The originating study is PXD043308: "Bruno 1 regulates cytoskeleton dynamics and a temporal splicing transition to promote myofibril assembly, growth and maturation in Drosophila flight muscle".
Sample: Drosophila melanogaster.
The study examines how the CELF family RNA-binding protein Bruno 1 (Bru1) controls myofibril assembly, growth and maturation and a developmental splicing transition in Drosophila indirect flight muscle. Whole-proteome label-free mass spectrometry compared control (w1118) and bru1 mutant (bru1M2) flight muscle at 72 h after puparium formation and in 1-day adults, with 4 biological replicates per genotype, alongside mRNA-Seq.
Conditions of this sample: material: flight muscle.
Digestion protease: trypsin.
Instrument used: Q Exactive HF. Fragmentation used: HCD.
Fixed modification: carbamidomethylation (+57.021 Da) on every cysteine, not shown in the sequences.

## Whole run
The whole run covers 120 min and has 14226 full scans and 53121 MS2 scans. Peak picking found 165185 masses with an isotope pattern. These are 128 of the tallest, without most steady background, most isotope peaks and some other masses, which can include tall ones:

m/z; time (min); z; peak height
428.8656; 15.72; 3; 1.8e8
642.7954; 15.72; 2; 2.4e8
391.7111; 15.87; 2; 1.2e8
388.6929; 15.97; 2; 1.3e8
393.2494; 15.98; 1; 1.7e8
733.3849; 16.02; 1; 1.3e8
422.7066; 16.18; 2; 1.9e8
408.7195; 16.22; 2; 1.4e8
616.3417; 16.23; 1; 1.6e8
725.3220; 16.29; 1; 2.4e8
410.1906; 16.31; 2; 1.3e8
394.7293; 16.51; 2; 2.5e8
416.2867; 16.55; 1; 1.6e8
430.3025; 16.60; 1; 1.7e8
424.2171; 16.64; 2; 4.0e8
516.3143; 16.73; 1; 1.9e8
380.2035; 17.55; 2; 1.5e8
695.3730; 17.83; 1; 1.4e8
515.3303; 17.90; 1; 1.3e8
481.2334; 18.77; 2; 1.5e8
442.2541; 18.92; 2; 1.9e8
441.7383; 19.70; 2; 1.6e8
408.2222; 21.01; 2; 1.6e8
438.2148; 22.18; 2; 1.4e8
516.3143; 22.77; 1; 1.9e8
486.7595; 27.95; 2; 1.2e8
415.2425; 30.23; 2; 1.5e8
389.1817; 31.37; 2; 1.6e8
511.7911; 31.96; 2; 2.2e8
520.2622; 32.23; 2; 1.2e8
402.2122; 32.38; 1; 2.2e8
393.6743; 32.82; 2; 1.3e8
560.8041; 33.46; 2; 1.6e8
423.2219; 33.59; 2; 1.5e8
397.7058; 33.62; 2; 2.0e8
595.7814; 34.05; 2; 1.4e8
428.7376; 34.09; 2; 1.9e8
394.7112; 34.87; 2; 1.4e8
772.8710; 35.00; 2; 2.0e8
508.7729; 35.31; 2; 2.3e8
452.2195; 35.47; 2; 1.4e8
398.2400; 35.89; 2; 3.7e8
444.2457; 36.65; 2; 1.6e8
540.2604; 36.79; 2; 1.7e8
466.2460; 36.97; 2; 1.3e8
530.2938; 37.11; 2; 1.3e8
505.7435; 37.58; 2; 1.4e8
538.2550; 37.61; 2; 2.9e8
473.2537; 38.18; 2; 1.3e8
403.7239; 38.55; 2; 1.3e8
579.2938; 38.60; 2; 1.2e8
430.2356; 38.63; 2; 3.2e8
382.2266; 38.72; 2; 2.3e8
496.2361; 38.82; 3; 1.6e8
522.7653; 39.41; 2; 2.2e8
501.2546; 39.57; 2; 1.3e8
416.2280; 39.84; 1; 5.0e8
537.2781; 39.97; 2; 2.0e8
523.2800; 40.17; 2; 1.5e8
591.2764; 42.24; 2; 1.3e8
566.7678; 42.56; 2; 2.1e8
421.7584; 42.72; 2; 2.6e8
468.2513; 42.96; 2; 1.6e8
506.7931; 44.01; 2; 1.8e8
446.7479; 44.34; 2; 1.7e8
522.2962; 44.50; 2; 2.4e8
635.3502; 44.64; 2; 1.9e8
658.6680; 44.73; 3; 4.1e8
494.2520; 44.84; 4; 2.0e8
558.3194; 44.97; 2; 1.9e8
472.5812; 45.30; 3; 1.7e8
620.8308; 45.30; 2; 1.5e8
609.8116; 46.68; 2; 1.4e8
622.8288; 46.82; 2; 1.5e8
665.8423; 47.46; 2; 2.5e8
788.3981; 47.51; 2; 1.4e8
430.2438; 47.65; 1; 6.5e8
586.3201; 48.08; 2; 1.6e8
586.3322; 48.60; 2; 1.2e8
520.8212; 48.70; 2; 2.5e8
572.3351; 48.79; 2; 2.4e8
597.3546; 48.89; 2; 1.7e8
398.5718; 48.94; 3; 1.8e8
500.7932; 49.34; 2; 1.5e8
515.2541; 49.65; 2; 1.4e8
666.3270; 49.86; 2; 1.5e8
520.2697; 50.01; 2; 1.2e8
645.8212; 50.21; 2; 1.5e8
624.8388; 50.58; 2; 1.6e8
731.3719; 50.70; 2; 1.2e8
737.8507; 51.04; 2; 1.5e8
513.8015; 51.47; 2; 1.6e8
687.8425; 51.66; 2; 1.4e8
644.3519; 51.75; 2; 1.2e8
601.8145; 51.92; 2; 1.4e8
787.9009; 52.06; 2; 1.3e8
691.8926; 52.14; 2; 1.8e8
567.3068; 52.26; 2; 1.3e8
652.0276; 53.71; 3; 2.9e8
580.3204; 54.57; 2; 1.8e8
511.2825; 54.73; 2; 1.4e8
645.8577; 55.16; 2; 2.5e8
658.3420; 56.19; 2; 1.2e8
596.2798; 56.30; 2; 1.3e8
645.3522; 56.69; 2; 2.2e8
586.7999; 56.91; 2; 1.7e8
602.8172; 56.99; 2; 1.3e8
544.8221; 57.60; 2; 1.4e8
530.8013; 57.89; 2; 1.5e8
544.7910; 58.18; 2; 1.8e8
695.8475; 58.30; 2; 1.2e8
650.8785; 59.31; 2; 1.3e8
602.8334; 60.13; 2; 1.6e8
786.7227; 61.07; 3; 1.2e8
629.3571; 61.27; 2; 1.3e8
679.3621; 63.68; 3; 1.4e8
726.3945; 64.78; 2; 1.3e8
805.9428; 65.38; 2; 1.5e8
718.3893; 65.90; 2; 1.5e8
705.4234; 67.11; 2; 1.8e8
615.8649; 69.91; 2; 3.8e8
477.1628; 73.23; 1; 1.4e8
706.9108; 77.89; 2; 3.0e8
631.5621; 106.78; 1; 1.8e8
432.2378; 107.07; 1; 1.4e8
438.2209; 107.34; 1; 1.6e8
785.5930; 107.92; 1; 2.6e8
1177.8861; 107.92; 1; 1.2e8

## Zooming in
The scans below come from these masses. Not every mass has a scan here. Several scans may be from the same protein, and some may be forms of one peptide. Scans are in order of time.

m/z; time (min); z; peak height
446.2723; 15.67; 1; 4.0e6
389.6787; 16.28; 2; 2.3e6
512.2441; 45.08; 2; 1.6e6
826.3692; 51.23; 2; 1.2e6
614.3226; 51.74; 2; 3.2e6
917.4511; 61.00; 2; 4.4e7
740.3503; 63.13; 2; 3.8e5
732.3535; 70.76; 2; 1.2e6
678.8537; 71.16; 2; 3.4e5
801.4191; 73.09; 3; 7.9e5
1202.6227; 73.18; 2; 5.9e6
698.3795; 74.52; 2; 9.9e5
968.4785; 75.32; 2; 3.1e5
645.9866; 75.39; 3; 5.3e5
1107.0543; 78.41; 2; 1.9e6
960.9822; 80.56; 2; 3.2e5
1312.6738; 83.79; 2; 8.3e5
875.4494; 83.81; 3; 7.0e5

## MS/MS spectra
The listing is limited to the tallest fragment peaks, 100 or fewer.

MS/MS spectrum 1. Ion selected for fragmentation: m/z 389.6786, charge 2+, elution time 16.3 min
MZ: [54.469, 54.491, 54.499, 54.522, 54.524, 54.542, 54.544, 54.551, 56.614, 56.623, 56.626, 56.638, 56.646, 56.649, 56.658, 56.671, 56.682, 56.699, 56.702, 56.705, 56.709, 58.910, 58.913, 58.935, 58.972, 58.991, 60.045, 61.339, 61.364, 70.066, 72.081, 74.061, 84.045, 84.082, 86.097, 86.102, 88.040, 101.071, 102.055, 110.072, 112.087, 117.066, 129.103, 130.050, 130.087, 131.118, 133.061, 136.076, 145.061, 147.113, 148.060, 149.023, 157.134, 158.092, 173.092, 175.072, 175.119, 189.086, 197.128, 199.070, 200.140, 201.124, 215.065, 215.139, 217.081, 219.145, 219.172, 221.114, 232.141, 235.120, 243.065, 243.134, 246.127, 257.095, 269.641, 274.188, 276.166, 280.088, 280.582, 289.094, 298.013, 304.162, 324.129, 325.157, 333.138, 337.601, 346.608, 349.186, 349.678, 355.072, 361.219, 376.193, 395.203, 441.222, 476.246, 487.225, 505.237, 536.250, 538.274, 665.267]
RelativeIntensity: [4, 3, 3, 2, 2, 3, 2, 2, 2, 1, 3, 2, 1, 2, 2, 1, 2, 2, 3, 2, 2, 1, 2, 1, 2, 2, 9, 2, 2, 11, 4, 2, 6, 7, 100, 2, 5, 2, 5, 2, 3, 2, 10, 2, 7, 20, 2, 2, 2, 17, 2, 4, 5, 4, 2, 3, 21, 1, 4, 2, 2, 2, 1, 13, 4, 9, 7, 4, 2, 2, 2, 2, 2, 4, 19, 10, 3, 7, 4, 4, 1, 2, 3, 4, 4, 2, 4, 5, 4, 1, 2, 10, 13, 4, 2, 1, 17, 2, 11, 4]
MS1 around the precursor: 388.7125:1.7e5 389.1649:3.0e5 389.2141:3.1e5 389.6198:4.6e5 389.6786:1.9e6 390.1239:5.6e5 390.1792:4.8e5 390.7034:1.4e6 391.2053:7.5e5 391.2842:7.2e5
Labelled peaks: 175.119 y1 | 232.141 y2 | 505.237 y5 | 158.092 y1-17 | 487.225 y5-18 | 60.045 a1 | 246.127 a2 | 84.045 imm. E-18 | 102.055 imm. E | 112.087 imm. R-17
Likeliest peptide: SWGSEGR
Reliability: tentative, 45%
Close rivals: anything else - tentative, 55%
From: Uncharacterized protein, isoform B (Dmel\CG14322, A0A0B4KHA8), if the peptide is right

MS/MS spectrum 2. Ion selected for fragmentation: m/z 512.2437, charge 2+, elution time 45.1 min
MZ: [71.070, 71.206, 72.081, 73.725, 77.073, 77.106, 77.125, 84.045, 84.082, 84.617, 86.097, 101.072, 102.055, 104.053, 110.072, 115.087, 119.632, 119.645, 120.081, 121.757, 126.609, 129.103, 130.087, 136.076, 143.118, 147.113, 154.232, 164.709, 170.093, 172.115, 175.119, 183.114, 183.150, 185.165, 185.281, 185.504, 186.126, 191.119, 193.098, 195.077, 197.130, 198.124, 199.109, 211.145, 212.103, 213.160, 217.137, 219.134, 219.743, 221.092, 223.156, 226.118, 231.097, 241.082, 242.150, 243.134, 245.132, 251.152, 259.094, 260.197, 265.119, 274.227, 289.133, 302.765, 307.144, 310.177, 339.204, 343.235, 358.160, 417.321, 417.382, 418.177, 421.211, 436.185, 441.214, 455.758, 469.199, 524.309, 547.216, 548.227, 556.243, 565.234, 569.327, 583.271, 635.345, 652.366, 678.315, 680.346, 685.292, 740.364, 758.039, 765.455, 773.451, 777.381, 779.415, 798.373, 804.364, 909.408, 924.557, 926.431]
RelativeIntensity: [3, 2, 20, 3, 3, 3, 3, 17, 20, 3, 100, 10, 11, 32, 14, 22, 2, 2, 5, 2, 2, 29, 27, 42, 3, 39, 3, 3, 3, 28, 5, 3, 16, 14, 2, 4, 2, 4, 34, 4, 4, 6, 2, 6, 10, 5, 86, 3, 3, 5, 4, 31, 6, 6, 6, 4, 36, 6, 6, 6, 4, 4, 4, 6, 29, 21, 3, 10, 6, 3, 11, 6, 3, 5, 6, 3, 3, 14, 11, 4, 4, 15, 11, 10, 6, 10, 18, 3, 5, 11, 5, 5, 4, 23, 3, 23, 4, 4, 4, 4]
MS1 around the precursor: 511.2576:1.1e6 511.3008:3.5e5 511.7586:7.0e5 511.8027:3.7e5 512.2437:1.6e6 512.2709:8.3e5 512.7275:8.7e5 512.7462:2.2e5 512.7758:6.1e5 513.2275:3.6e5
Labelled peaks: 147.113 y1 | 310.177 y2 | 441.214 y3 | 556.243 y4 | 685.292 y5 | 798.373 y6 | 926.431 y7 | 226.118 b2 | 339.204 b3 | 583.271 b5 | 129.103 y1-18 | 130.087 y1-17 | 909.408 y7-17 | 198.124 a2 | 358.160 int. LED | 84.045 imm. E-18 | 84.082 imm. K-17 | 86.097 imm. L/I | 101.072 imm. Q | 102.055 imm. E | 104.053 imm. M | 136.076 imm. Y
Likeliest peptide: PQLEDMYK
Reliability: firm, 99%
Close rivals: none found
From: Long-chain-fatty-acid--CoA ligase (ACSL1, M9PCX4)

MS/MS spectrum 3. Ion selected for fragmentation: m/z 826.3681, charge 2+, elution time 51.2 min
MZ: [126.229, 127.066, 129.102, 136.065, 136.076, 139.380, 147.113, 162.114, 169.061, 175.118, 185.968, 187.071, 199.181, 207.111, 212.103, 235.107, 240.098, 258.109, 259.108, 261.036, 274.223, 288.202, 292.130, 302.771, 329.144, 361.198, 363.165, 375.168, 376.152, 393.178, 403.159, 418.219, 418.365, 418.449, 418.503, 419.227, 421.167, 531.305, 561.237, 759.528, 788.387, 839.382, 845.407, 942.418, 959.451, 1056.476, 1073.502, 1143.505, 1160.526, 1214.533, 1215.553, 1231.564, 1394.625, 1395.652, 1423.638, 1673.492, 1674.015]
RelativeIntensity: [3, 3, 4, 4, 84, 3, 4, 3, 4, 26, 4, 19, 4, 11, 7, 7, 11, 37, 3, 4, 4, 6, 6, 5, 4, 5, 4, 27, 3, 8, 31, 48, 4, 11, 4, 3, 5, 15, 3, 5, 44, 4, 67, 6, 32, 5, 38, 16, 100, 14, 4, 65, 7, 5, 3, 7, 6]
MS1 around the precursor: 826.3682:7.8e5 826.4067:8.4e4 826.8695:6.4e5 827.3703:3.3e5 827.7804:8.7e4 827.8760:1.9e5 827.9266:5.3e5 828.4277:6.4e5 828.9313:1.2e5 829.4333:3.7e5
Labelled peaks: 175.118 y1 | 361.198 y2 | 418.219 y3 | 531.305 y4 | 788.387 y6 | 845.407 y7 | 959.451 y8 | 1073.502 y9 | 1160.526 y10 | 1231.564 y11 | 1394.625 y12 | 187.071 b2 | 258.109 b3 | 421.167 b4 | 942.418 y8-17 | 1056.476 y9-17 | 1143.505 y10-17 | 1214.533 y11-17 | 169.061 b2-18 | 240.098 b3-18 | 403.159 b4-18 | 393.178 a4 | 207.111 int. AY-28 | 235.107 int. AY | 292.130 int. GAY | 363.165 int. GAYA | 136.076 imm. Y
Likeliest peptide: EGAYASNNGPCLGWR
Reliability: firm, 99%
Close rivals: none found
From: Long-chain-fatty-acid--CoA ligase (ACSL1, M9PCX4)

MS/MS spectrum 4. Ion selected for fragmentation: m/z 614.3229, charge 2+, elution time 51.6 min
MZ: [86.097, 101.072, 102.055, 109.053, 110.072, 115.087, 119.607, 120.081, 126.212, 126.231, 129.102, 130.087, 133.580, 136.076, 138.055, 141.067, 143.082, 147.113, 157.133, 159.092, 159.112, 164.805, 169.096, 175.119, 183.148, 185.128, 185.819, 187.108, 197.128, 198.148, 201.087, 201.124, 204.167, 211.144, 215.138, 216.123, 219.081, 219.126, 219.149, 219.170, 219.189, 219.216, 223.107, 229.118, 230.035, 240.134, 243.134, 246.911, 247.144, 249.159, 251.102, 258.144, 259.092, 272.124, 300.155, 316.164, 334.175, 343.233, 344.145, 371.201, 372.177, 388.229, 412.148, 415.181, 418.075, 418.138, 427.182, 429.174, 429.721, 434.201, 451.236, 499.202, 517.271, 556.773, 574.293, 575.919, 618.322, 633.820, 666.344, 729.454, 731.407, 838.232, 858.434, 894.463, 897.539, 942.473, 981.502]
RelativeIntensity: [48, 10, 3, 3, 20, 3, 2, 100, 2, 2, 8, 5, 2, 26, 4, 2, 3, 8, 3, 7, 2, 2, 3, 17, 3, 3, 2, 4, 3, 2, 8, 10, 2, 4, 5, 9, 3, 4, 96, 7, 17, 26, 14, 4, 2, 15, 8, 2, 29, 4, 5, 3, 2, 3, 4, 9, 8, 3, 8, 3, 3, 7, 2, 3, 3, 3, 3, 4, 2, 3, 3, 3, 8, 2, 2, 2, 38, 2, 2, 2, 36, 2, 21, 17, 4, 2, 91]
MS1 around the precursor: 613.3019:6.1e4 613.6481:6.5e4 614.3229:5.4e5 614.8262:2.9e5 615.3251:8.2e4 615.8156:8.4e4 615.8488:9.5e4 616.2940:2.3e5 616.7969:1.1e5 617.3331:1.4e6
Labelled peaks: 175.119 y1 | 388.229 y3 | 517.271 y4 | 618.322 y5 | 731.407 y6 | 894.463 y7 | 981.502 y8 | 247.144 b2 | 334.175 b3 | 371.201 y3-17 | 316.164 b3-18 | 219.149 a2 | 159.112 int. VS-28 | 169.096 int. VS-18 | 187.108 int. VS | 197.128 int. IT-18 | 215.138 int. IT | 223.107 int. SY-28 | 251.102 int. SY | 86.097 imm. L/I | 102.055 imm. E | 120.081 imm. F | 136.076 imm. Y
Likeliest peptide: FVSYITENVR
Reliability: firm, 99%
Close rivals: none found
From: Long-chain-fatty-acid--CoA ligase (ACSL1, M9PCX4)

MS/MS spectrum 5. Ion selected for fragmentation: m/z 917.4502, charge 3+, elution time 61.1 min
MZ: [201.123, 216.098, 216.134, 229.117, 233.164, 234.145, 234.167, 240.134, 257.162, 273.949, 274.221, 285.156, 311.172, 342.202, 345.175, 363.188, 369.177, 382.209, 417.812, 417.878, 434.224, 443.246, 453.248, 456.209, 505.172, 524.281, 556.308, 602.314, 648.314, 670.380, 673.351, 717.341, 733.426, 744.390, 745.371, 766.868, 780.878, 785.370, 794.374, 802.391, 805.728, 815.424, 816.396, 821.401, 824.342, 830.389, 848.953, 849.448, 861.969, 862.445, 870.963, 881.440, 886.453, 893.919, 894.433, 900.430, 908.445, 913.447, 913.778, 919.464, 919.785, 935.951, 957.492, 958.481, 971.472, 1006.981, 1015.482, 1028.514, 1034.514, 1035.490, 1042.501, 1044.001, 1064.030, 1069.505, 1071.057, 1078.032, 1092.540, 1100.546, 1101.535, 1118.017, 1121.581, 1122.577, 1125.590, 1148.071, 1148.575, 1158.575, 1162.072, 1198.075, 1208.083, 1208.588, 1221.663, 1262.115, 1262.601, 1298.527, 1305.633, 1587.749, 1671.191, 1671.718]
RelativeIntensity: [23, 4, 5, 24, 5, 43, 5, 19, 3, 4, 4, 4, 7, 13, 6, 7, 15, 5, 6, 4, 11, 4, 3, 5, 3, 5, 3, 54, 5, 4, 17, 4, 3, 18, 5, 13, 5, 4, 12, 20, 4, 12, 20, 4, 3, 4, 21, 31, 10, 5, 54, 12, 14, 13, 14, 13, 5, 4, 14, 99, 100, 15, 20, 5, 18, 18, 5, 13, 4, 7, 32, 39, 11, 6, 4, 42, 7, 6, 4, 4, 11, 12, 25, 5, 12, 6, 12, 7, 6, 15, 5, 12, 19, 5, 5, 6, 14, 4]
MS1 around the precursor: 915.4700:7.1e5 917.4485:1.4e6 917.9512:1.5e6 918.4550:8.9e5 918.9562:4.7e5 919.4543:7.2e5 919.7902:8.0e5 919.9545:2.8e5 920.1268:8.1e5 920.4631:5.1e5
Labelled peaks: -
Likeliest peptide: no confident match

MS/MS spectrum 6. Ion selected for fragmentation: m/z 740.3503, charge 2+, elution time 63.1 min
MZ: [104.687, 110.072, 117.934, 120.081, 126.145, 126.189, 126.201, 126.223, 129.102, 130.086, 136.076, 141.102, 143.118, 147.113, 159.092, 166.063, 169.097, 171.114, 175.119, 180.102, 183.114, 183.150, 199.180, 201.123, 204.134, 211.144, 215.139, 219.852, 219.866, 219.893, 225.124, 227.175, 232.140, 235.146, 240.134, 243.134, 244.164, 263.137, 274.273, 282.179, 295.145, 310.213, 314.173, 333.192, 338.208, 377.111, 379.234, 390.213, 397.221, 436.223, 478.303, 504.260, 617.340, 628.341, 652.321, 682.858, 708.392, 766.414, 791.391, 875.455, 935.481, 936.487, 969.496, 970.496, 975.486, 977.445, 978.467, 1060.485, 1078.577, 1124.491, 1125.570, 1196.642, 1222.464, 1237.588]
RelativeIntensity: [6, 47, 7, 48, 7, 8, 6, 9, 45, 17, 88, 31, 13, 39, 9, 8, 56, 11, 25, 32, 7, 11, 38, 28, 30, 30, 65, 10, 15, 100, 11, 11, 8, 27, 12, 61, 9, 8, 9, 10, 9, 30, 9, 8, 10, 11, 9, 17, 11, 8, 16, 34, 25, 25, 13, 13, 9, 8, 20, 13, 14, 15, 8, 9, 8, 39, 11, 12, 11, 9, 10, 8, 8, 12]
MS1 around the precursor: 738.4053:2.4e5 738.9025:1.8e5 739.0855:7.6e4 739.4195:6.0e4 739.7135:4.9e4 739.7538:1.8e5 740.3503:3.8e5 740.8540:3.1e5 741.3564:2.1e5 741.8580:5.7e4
Labelled peaks: 147.113 y1 | 204.134 y2 | 390.213 y3 | 504.260 y4 | 617.340 y5 | 977.445 y8 | 1124.491 y9 | 1237.588 y10 | 243.134 b2 | 129.102 y1-18 | 130.086 y1-17 | 1060.485 y9-64 | 225.124 b2-18 | 338.208 b3-18 | 215.139 a2 | 377.111 int. M[Oxidation]ND | 159.092 imm. W
Likeliest peptide: ELIM[Oxidation]NDMLNWGK
Reliability: firm, 98%
Close rivals: none found
From: Long-chain-fatty-acid--CoA ligase (ACSL1, M9PCX4)

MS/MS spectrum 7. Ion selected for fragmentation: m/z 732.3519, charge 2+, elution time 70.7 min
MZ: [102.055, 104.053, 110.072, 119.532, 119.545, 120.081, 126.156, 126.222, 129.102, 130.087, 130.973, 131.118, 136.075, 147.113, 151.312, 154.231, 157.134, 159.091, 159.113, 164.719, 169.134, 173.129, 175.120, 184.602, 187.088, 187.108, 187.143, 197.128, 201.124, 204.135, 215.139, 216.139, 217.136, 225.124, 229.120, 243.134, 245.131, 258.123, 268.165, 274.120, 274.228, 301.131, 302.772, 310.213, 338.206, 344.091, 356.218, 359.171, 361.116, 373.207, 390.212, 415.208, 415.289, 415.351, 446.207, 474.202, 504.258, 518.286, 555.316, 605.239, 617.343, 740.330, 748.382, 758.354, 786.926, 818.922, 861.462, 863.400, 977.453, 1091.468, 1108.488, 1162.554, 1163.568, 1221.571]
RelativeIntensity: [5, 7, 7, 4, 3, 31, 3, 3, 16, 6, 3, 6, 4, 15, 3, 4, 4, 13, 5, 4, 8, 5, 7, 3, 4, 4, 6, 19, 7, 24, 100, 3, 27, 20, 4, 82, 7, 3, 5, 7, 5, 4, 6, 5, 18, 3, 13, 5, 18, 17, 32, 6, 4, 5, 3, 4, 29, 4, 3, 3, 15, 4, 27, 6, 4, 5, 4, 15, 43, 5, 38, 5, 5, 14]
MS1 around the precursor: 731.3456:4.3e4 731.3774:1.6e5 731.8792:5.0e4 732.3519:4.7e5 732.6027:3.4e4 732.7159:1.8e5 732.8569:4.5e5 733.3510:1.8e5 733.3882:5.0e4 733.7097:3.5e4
Relative to scan 6, this peptide measures about 16.00 Da lighter. Shared peaks include scan 6's b2, y1, y2, y3, y4, y5 and y8. Shifted by that mass: that scan's y9 to 1108.488, y10 to 1221.571.
Labelled peaks: 147.113 y1 | 204.135 y2 | 390.212 y3 | 504.258 y4 | 617.343 y5 | 748.382 y6 | 863.400 y7 | 977.453 y8 | 1108.488 y9 | 1221.571 y10 | 243.134 b2 | 356.218 b3 | 129.102 y1-18 | 130.087 y1-17 | 187.108 y2-17 | 1091.468 y9-17 | 225.124 b2-18 | 338.206 b3-18 | 102.055 a1 | 215.139 a2 | 217.136 int. IM-28 | 245.131 int. IM | 301.131 int. NW | 361.116 int. MND | 474.202 int. IMND | 104.053 imm. M | 159.091 imm. W
Likeliest peptide: ELIMNDMLNWGK
Reliability: firm, 99%
Close rivals: none found
From: Long-chain-fatty-acid--CoA ligase (ACSL1, M9PCX4)

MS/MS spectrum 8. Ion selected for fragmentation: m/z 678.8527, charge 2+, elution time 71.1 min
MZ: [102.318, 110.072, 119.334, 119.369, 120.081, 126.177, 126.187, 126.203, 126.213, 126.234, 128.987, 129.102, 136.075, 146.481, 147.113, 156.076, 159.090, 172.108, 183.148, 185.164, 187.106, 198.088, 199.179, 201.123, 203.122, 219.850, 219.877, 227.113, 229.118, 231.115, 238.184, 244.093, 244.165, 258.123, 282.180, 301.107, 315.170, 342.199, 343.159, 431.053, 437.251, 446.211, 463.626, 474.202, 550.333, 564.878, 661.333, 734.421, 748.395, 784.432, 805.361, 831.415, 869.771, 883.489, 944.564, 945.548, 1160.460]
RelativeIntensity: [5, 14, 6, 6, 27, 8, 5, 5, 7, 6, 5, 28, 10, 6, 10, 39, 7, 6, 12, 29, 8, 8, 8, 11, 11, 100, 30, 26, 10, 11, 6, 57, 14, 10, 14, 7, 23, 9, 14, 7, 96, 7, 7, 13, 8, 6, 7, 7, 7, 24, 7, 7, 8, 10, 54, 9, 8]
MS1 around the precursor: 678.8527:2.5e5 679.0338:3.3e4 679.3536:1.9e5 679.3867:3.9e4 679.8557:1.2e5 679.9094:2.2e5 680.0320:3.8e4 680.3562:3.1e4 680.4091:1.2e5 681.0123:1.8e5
Labelled peaks: 156.076 y1 | 227.113 y2 | 437.251 y4 | 550.333 y5 | 784.432 y7 | 244.093 b3 | 343.159 b4 | 474.202 b5 | 282.180 int. PLA | 110.072 imm. H | 120.081 imm. F
Likeliest peptide: AGDVMVSFLPLAH
Reliability: firm, 99%
Close rivals: none found
From: Long-chain-fatty-acid--CoA ligase (ACSL1, M9PCX4)

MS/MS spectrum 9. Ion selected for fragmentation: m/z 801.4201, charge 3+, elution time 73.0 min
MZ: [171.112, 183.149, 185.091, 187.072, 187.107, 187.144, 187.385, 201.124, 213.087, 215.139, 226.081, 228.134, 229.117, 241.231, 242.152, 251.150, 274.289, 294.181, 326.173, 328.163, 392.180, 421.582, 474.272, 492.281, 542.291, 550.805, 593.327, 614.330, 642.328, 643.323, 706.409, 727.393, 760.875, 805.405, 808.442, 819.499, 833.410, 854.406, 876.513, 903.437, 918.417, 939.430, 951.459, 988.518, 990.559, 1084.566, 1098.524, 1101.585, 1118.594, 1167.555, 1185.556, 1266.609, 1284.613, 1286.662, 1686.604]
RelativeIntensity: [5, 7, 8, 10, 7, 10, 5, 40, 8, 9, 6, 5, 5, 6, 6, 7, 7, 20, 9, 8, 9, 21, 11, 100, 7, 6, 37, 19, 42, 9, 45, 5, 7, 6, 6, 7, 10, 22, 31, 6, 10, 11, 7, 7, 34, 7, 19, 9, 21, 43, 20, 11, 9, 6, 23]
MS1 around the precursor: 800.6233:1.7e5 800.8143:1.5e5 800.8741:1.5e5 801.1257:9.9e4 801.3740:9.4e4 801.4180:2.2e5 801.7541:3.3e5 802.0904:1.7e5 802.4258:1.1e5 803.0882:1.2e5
Labelled peaks: 294.181 y2 | 492.281 y4 | 593.327 y5 | 706.409 y6 | 819.499 y7 | 876.513 y8 | 990.559 y9 | 229.117 b2 | 392.180 b3 | 642.328 b5 | 854.406 b7 | 951.459 b8 | 1098.524 b9 | 1185.556 b10 | 1284.613 b11 | 474.272 y4-18 | 1101.585 y10-17 | 550.805 y10-18^2 | 1167.555 b10-18 | 1266.609 b11-18 | 201.124 a2 | 614.330 a5 | 171.112 int. GL | 185.091 int. PD-28 | 187.107 int. SV | 187.144 int. LT-28 | 213.087 int. PD | 215.139 int. LT | 228.134 int. VQ | 251.150 int. LH
Likeliest peptide: DIYLHPDPFSVQNGLLTPTFK
Reliability: firm, 99%
Close rivals: none found
From: Long-chain-fatty-acid--CoA ligase (ACSL1, M9PCX4)

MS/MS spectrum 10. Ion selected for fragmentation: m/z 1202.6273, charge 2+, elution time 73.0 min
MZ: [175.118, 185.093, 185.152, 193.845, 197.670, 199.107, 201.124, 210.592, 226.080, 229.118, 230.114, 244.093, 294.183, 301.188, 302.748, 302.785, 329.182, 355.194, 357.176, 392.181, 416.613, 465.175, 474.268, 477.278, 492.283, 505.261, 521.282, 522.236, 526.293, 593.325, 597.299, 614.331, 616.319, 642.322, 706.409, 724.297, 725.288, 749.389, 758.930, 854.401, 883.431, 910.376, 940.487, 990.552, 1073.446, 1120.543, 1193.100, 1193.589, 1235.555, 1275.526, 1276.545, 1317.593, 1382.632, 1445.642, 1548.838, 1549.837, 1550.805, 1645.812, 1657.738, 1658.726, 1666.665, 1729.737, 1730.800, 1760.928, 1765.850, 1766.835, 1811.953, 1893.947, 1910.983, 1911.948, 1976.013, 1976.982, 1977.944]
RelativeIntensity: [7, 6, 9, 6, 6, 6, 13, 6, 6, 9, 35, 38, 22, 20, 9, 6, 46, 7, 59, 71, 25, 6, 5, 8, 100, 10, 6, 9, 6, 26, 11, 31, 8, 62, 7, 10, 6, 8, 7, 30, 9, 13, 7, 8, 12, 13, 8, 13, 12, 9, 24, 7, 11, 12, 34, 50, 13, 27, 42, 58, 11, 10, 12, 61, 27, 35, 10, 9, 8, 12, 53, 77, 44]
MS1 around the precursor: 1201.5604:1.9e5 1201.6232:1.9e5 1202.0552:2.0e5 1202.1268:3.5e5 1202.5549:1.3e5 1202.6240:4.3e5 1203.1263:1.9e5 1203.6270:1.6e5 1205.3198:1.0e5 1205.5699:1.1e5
Labelled peaks: 294.183 y2 | 492.283 y4 | 593.325 y5 | 706.409 y6 | 990.552 y9 | 1548.838 y14 | 1760.928 y16 | 229.118 b2 | 392.181 b3 | 505.261 b4 | 642.322 b5 | 854.401 b7 | 1910.983 b17 | 474.268 y4-18 | 940.487 y17-18^2 | 1893.947 b17-17 | 201.124 a2 | 614.331 a5 | 1193.100 precursor-17^2 | 1549.837 y14 iso1
Likeliest peptide: DIYLHPDPFSVQNGLLTPTFK via the M+2 peak
Reliability: firm, 99%
Close rivals: none found
From: Long-chain-fatty-acid--CoA ligase (ACSL1, M9PCX4)

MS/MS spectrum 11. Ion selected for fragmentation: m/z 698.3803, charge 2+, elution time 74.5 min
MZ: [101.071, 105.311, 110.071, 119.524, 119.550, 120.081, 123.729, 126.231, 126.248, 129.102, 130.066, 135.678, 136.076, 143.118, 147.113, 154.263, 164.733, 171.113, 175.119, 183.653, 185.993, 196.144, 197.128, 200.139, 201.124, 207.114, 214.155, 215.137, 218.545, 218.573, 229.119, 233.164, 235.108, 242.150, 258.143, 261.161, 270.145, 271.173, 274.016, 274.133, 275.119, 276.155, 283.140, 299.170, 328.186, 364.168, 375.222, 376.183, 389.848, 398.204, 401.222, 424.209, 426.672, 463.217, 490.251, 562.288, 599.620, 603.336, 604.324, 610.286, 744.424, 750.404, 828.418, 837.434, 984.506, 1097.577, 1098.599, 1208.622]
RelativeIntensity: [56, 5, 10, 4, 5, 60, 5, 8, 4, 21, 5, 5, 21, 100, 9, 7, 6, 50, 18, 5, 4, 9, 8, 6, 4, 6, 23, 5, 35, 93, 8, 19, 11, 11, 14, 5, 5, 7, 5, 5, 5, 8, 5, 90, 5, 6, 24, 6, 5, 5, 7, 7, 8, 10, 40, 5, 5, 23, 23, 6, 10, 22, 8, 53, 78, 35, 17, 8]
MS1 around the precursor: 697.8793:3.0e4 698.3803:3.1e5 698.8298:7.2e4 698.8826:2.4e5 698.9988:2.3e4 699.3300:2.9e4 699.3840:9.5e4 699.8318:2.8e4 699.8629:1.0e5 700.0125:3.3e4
Labelled peaks: 147.113 y1 | 276.155 y2 | 375.222 y3 | 490.251 y4 | 603.336 y5 | 750.404 y6 | 837.434 y7 | 984.506 y8 | 1097.577 y9 | 171.113 b2 | 299.170 b3 | 129.102 y1-18 | 258.143 y2-18 | 1208.622 y10-17 | 604.324 y10-18^2 | 143.118 a2 | 271.173 a3 | 201.124 int. ID-28 | 207.114 int. FS-28 | 214.155 int. IQ-28 | 229.119 int. ID | 233.164 int. IF-28 | 235.108 int. FS | 242.150 int. IQ | 261.161 int. IF | 328.186 int. IDV | 376.183 int. FID | 463.217 int. SFID | 101.071 imm. Q | 120.081 imm. F
Likeliest peptide: GIQIFSFIDVEK
Reliability: firm, 99%
Close rivals: none found
From: Long-chain-fatty-acid--CoA ligase (ACSL1, M9PCX4)

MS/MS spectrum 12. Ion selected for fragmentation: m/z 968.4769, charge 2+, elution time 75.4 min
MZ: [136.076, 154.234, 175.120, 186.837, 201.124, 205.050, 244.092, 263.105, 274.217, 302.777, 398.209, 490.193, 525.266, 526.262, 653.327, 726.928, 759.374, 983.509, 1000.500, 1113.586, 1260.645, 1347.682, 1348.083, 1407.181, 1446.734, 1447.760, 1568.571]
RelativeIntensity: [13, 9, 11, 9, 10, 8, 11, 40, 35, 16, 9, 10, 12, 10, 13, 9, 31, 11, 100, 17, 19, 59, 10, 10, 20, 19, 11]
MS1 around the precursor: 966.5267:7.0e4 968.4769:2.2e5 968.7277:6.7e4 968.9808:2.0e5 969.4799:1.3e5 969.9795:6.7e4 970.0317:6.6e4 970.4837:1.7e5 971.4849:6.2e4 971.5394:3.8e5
Labelled peaks: 175.120 y1 | 1000.500 y8 | 1113.586 y9 | 1260.645 y10 | 1347.682 y11 | 1446.734 y12 | 244.092 b3 | 490.193 b5 | 525.266 b6-64
Likeliest peptide: AGDVM[Oxidation]VSFLPLAHMFER
Reliability: good, 90%
Close rivals: none found
From: Long-chain-fatty-acid--CoA ligase (ACSL1, M9PCX4)

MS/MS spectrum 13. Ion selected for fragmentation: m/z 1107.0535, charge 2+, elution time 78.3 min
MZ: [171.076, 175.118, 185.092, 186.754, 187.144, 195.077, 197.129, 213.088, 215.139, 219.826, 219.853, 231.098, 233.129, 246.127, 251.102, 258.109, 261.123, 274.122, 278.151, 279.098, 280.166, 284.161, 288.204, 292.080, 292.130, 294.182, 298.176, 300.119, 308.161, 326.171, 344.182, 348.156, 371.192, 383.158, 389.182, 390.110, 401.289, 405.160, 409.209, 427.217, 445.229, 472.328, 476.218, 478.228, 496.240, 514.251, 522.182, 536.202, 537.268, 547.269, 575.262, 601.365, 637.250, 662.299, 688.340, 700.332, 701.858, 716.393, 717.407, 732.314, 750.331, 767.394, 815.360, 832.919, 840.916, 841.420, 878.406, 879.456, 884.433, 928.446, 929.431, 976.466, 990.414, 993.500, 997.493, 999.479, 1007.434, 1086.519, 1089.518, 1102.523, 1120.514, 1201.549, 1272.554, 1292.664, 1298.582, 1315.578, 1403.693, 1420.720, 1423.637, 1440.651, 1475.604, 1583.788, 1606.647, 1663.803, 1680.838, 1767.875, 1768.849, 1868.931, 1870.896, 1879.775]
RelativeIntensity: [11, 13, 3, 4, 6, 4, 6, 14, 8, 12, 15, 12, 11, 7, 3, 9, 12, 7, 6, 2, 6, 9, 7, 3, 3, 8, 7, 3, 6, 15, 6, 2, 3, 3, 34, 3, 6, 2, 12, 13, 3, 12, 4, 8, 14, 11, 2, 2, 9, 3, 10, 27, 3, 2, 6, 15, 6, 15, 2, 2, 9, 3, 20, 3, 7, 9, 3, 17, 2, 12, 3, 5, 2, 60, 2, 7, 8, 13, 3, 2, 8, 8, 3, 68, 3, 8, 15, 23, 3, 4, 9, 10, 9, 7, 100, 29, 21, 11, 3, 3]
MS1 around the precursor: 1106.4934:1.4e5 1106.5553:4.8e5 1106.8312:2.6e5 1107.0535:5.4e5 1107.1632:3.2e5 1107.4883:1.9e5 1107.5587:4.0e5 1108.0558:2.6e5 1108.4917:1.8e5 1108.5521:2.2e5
Labelled peaks: 175.118 y1 | 288.204 y2 | 401.289 y3 | 472.328 y4 | 601.365 y5 | 716.393 y6 | 879.456 y7 | 993.500 y8 | 1292.664 y10 | 1420.720 y11 | 1583.788 y12 | 1680.838 y13 | 840.916 y13^2 | 1767.875 y14 | 884.433 y14^2 | 1868.931 y15 | 231.098 b2 | 344.182 b3 | 445.229 b4 | 976.466 y8-17 | 1403.693 y11-17 | 701.858 y11-18^2 | 1663.803 y13-17 | 213.088 b2-18 | 326.171 b3-18 | 427.217 b4-18 | 514.251 b5-18 | 185.092 int. SP | 187.144 int. TL-28 | 197.129 int. TL-18 | 215.139 int. TL | 233.129 int. PY-28 | 251.102 int. YD-28 | 261.123 int. PY | 279.098 int. YD | 292.130 int. YQ | 348.156 int. SPY | 389.182 int. PYQ | 522.182 int. NYDE | 575.262 int. PYQW | 841.420 y13^2 iso1
Likeliest peptide: ETLTSPYQWINYDEALLR via the M+1 peak
Reliability: firm, 99%
Close rivals: none found
From: Long-chain-fatty-acid--CoA ligase (ACSL1, M9PCX4)

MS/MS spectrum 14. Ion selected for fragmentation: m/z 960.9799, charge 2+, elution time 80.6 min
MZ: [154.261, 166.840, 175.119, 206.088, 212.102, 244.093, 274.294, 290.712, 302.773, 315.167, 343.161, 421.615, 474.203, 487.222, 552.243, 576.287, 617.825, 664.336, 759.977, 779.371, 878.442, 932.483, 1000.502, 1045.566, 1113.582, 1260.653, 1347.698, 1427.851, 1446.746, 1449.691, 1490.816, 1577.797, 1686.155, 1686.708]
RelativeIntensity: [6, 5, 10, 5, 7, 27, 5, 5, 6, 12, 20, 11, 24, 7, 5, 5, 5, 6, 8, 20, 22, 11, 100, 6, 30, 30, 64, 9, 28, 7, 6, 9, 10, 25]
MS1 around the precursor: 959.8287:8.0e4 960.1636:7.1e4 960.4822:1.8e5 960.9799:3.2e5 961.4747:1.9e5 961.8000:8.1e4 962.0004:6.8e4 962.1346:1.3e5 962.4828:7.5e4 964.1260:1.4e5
Labelled peaks: 175.119 y1 | 1000.502 y8 | 1113.582 y9 | 1260.653 y10 | 1347.698 y11 | 1446.746 y12 | 1577.797 y13 | 244.093 b3 | 343.161 b4 | 474.203 b5 | 315.167 a4
Likeliest peptide: AGDVMVSFLPLAHMFER via the M+1 peak
Reliability: firm, 99%
Close rivals: none found
From: Long-chain-fatty-acid--CoA ligase (ACSL1, M9PCX4)

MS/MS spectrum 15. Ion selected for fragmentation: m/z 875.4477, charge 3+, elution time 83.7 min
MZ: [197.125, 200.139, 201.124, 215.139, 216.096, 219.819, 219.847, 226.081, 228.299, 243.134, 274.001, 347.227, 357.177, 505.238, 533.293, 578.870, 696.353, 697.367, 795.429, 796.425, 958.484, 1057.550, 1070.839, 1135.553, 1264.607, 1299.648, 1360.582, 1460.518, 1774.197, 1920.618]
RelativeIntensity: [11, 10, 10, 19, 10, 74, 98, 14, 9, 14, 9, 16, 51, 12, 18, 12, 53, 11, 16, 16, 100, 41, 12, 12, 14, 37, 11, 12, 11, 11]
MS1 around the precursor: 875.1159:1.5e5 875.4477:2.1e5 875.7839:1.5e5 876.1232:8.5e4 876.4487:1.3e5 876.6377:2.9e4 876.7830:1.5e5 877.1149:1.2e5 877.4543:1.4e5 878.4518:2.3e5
Labelled peaks: 347.227 y3 | 533.293 y5 | 696.353 y6 | 795.429 y7 | 958.484 y8 | 1057.550 y9 | 1299.648 y11 | 243.134 b2 | 357.177 b3 | 215.139 a2 | 201.124 int. LS | 216.096 int. SQ | 505.238 int. QYVN | 796.425 y7 iso1
Likeliest peptide: IENIYTLSQYVNQVYVYGESLK via the M+1 peak
Reliability: good, 85%
Close rivals: anything else - speculative, 15%
From: Long-chain-fatty-acid--CoA ligase (ACSL1, M9PCX4)

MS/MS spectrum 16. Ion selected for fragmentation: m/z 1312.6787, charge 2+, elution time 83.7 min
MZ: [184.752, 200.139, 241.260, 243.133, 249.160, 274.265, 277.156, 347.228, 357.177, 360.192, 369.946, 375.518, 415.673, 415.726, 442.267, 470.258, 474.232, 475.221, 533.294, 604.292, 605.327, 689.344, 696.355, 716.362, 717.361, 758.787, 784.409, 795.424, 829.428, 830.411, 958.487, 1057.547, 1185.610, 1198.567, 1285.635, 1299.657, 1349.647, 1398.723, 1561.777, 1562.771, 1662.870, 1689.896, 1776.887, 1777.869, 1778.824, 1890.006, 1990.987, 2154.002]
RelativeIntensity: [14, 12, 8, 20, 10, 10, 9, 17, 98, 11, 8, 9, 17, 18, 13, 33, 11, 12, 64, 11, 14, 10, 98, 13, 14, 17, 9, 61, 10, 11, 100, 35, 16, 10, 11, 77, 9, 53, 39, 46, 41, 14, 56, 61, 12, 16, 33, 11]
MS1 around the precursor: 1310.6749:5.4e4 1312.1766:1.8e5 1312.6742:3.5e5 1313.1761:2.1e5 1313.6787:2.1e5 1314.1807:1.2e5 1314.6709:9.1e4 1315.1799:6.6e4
Labelled peaks: 347.228 y3 | 533.294 y5 | 696.355 y6 | 795.424 y7 | 958.487 y8 | 1057.547 y9 | 1185.610 y10 | 1299.657 y11 | 1398.723 y12 | 1561.777 y13 | 1776.887 y15 | 1990.987 y17 | 243.133 b2 | 357.177 b3 | 470.258 b4 | 716.362 b6-18 | 442.267 a4 | 249.160 int. IY-28 | 277.156 int. IY | 717.361 b6-18 iso1 | 1562.771 y13 iso1
Likeliest peptide: IENIYTLSQYVNQVYVYGESLK via the M+1 peak
Reliability: firm, 99%
Close rivals: none found
From: Long-chain-fatty-acid--CoA ligase (ACSL1, M9PCX4)

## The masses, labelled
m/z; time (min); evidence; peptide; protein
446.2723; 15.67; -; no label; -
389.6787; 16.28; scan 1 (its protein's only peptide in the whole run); SWGSEGR (only a guess); Uncharacterized protein, isoform B (A0A0B4KHA8), if the peptide is right (rests on one peptide)
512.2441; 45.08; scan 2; PQLEDMYK; ACSL1
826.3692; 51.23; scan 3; EGAYASNNGPCLGWR; ACSL1
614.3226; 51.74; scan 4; FVSYITENVR; ACSL1
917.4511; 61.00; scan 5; no label; -
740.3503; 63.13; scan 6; ELIM[Oxidation]NDMLNWGK; ACSL1
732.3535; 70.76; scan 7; ELIMNDMLNWGK; ACSL1
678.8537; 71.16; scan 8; AGDVMVSFLPLAH; ACSL1
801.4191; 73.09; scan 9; DIYLHPDPFSVQNGLLTPTFK; ACSL1
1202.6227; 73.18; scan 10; DIYLHPDPFSVQNGLLTPTFK via the M+2 peak; ACSL1
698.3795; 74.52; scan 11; GIQIFSFIDVEK; ACSL1
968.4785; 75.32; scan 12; AGDVM[Oxidation]VSFLPLAHMFER; ACSL1
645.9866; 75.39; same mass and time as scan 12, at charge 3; AGDVM[Oxidation]VSFLPLAHMFER; ACSL1
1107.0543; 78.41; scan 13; ETLTSPYQWINYDEALLR via the M+1 peak; ACSL1
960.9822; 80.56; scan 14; AGDVMVSFLPLAHMFER via the M+1 peak; ACSL1
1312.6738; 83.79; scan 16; IENIYTLSQYVNQVYVYGESLK via the M+1 peak; ACSL1
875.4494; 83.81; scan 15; IENIYTLSQYVNQVYVYGESLK via the M+1 peak; ACSL1

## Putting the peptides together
- Scans 2, 3, 4, 6, 7, 8, 9, 10, 11, 12, 13, 14, 15 and 16: 10 peptides of Long-chain-fatty-acid--CoA ligase (ACSL1, M9PCX4). These scans cover residues 55-64, 72-104, 211-222, 280-296, 542-563, 601-612, 624-644 and 656-663 of its 666 residues.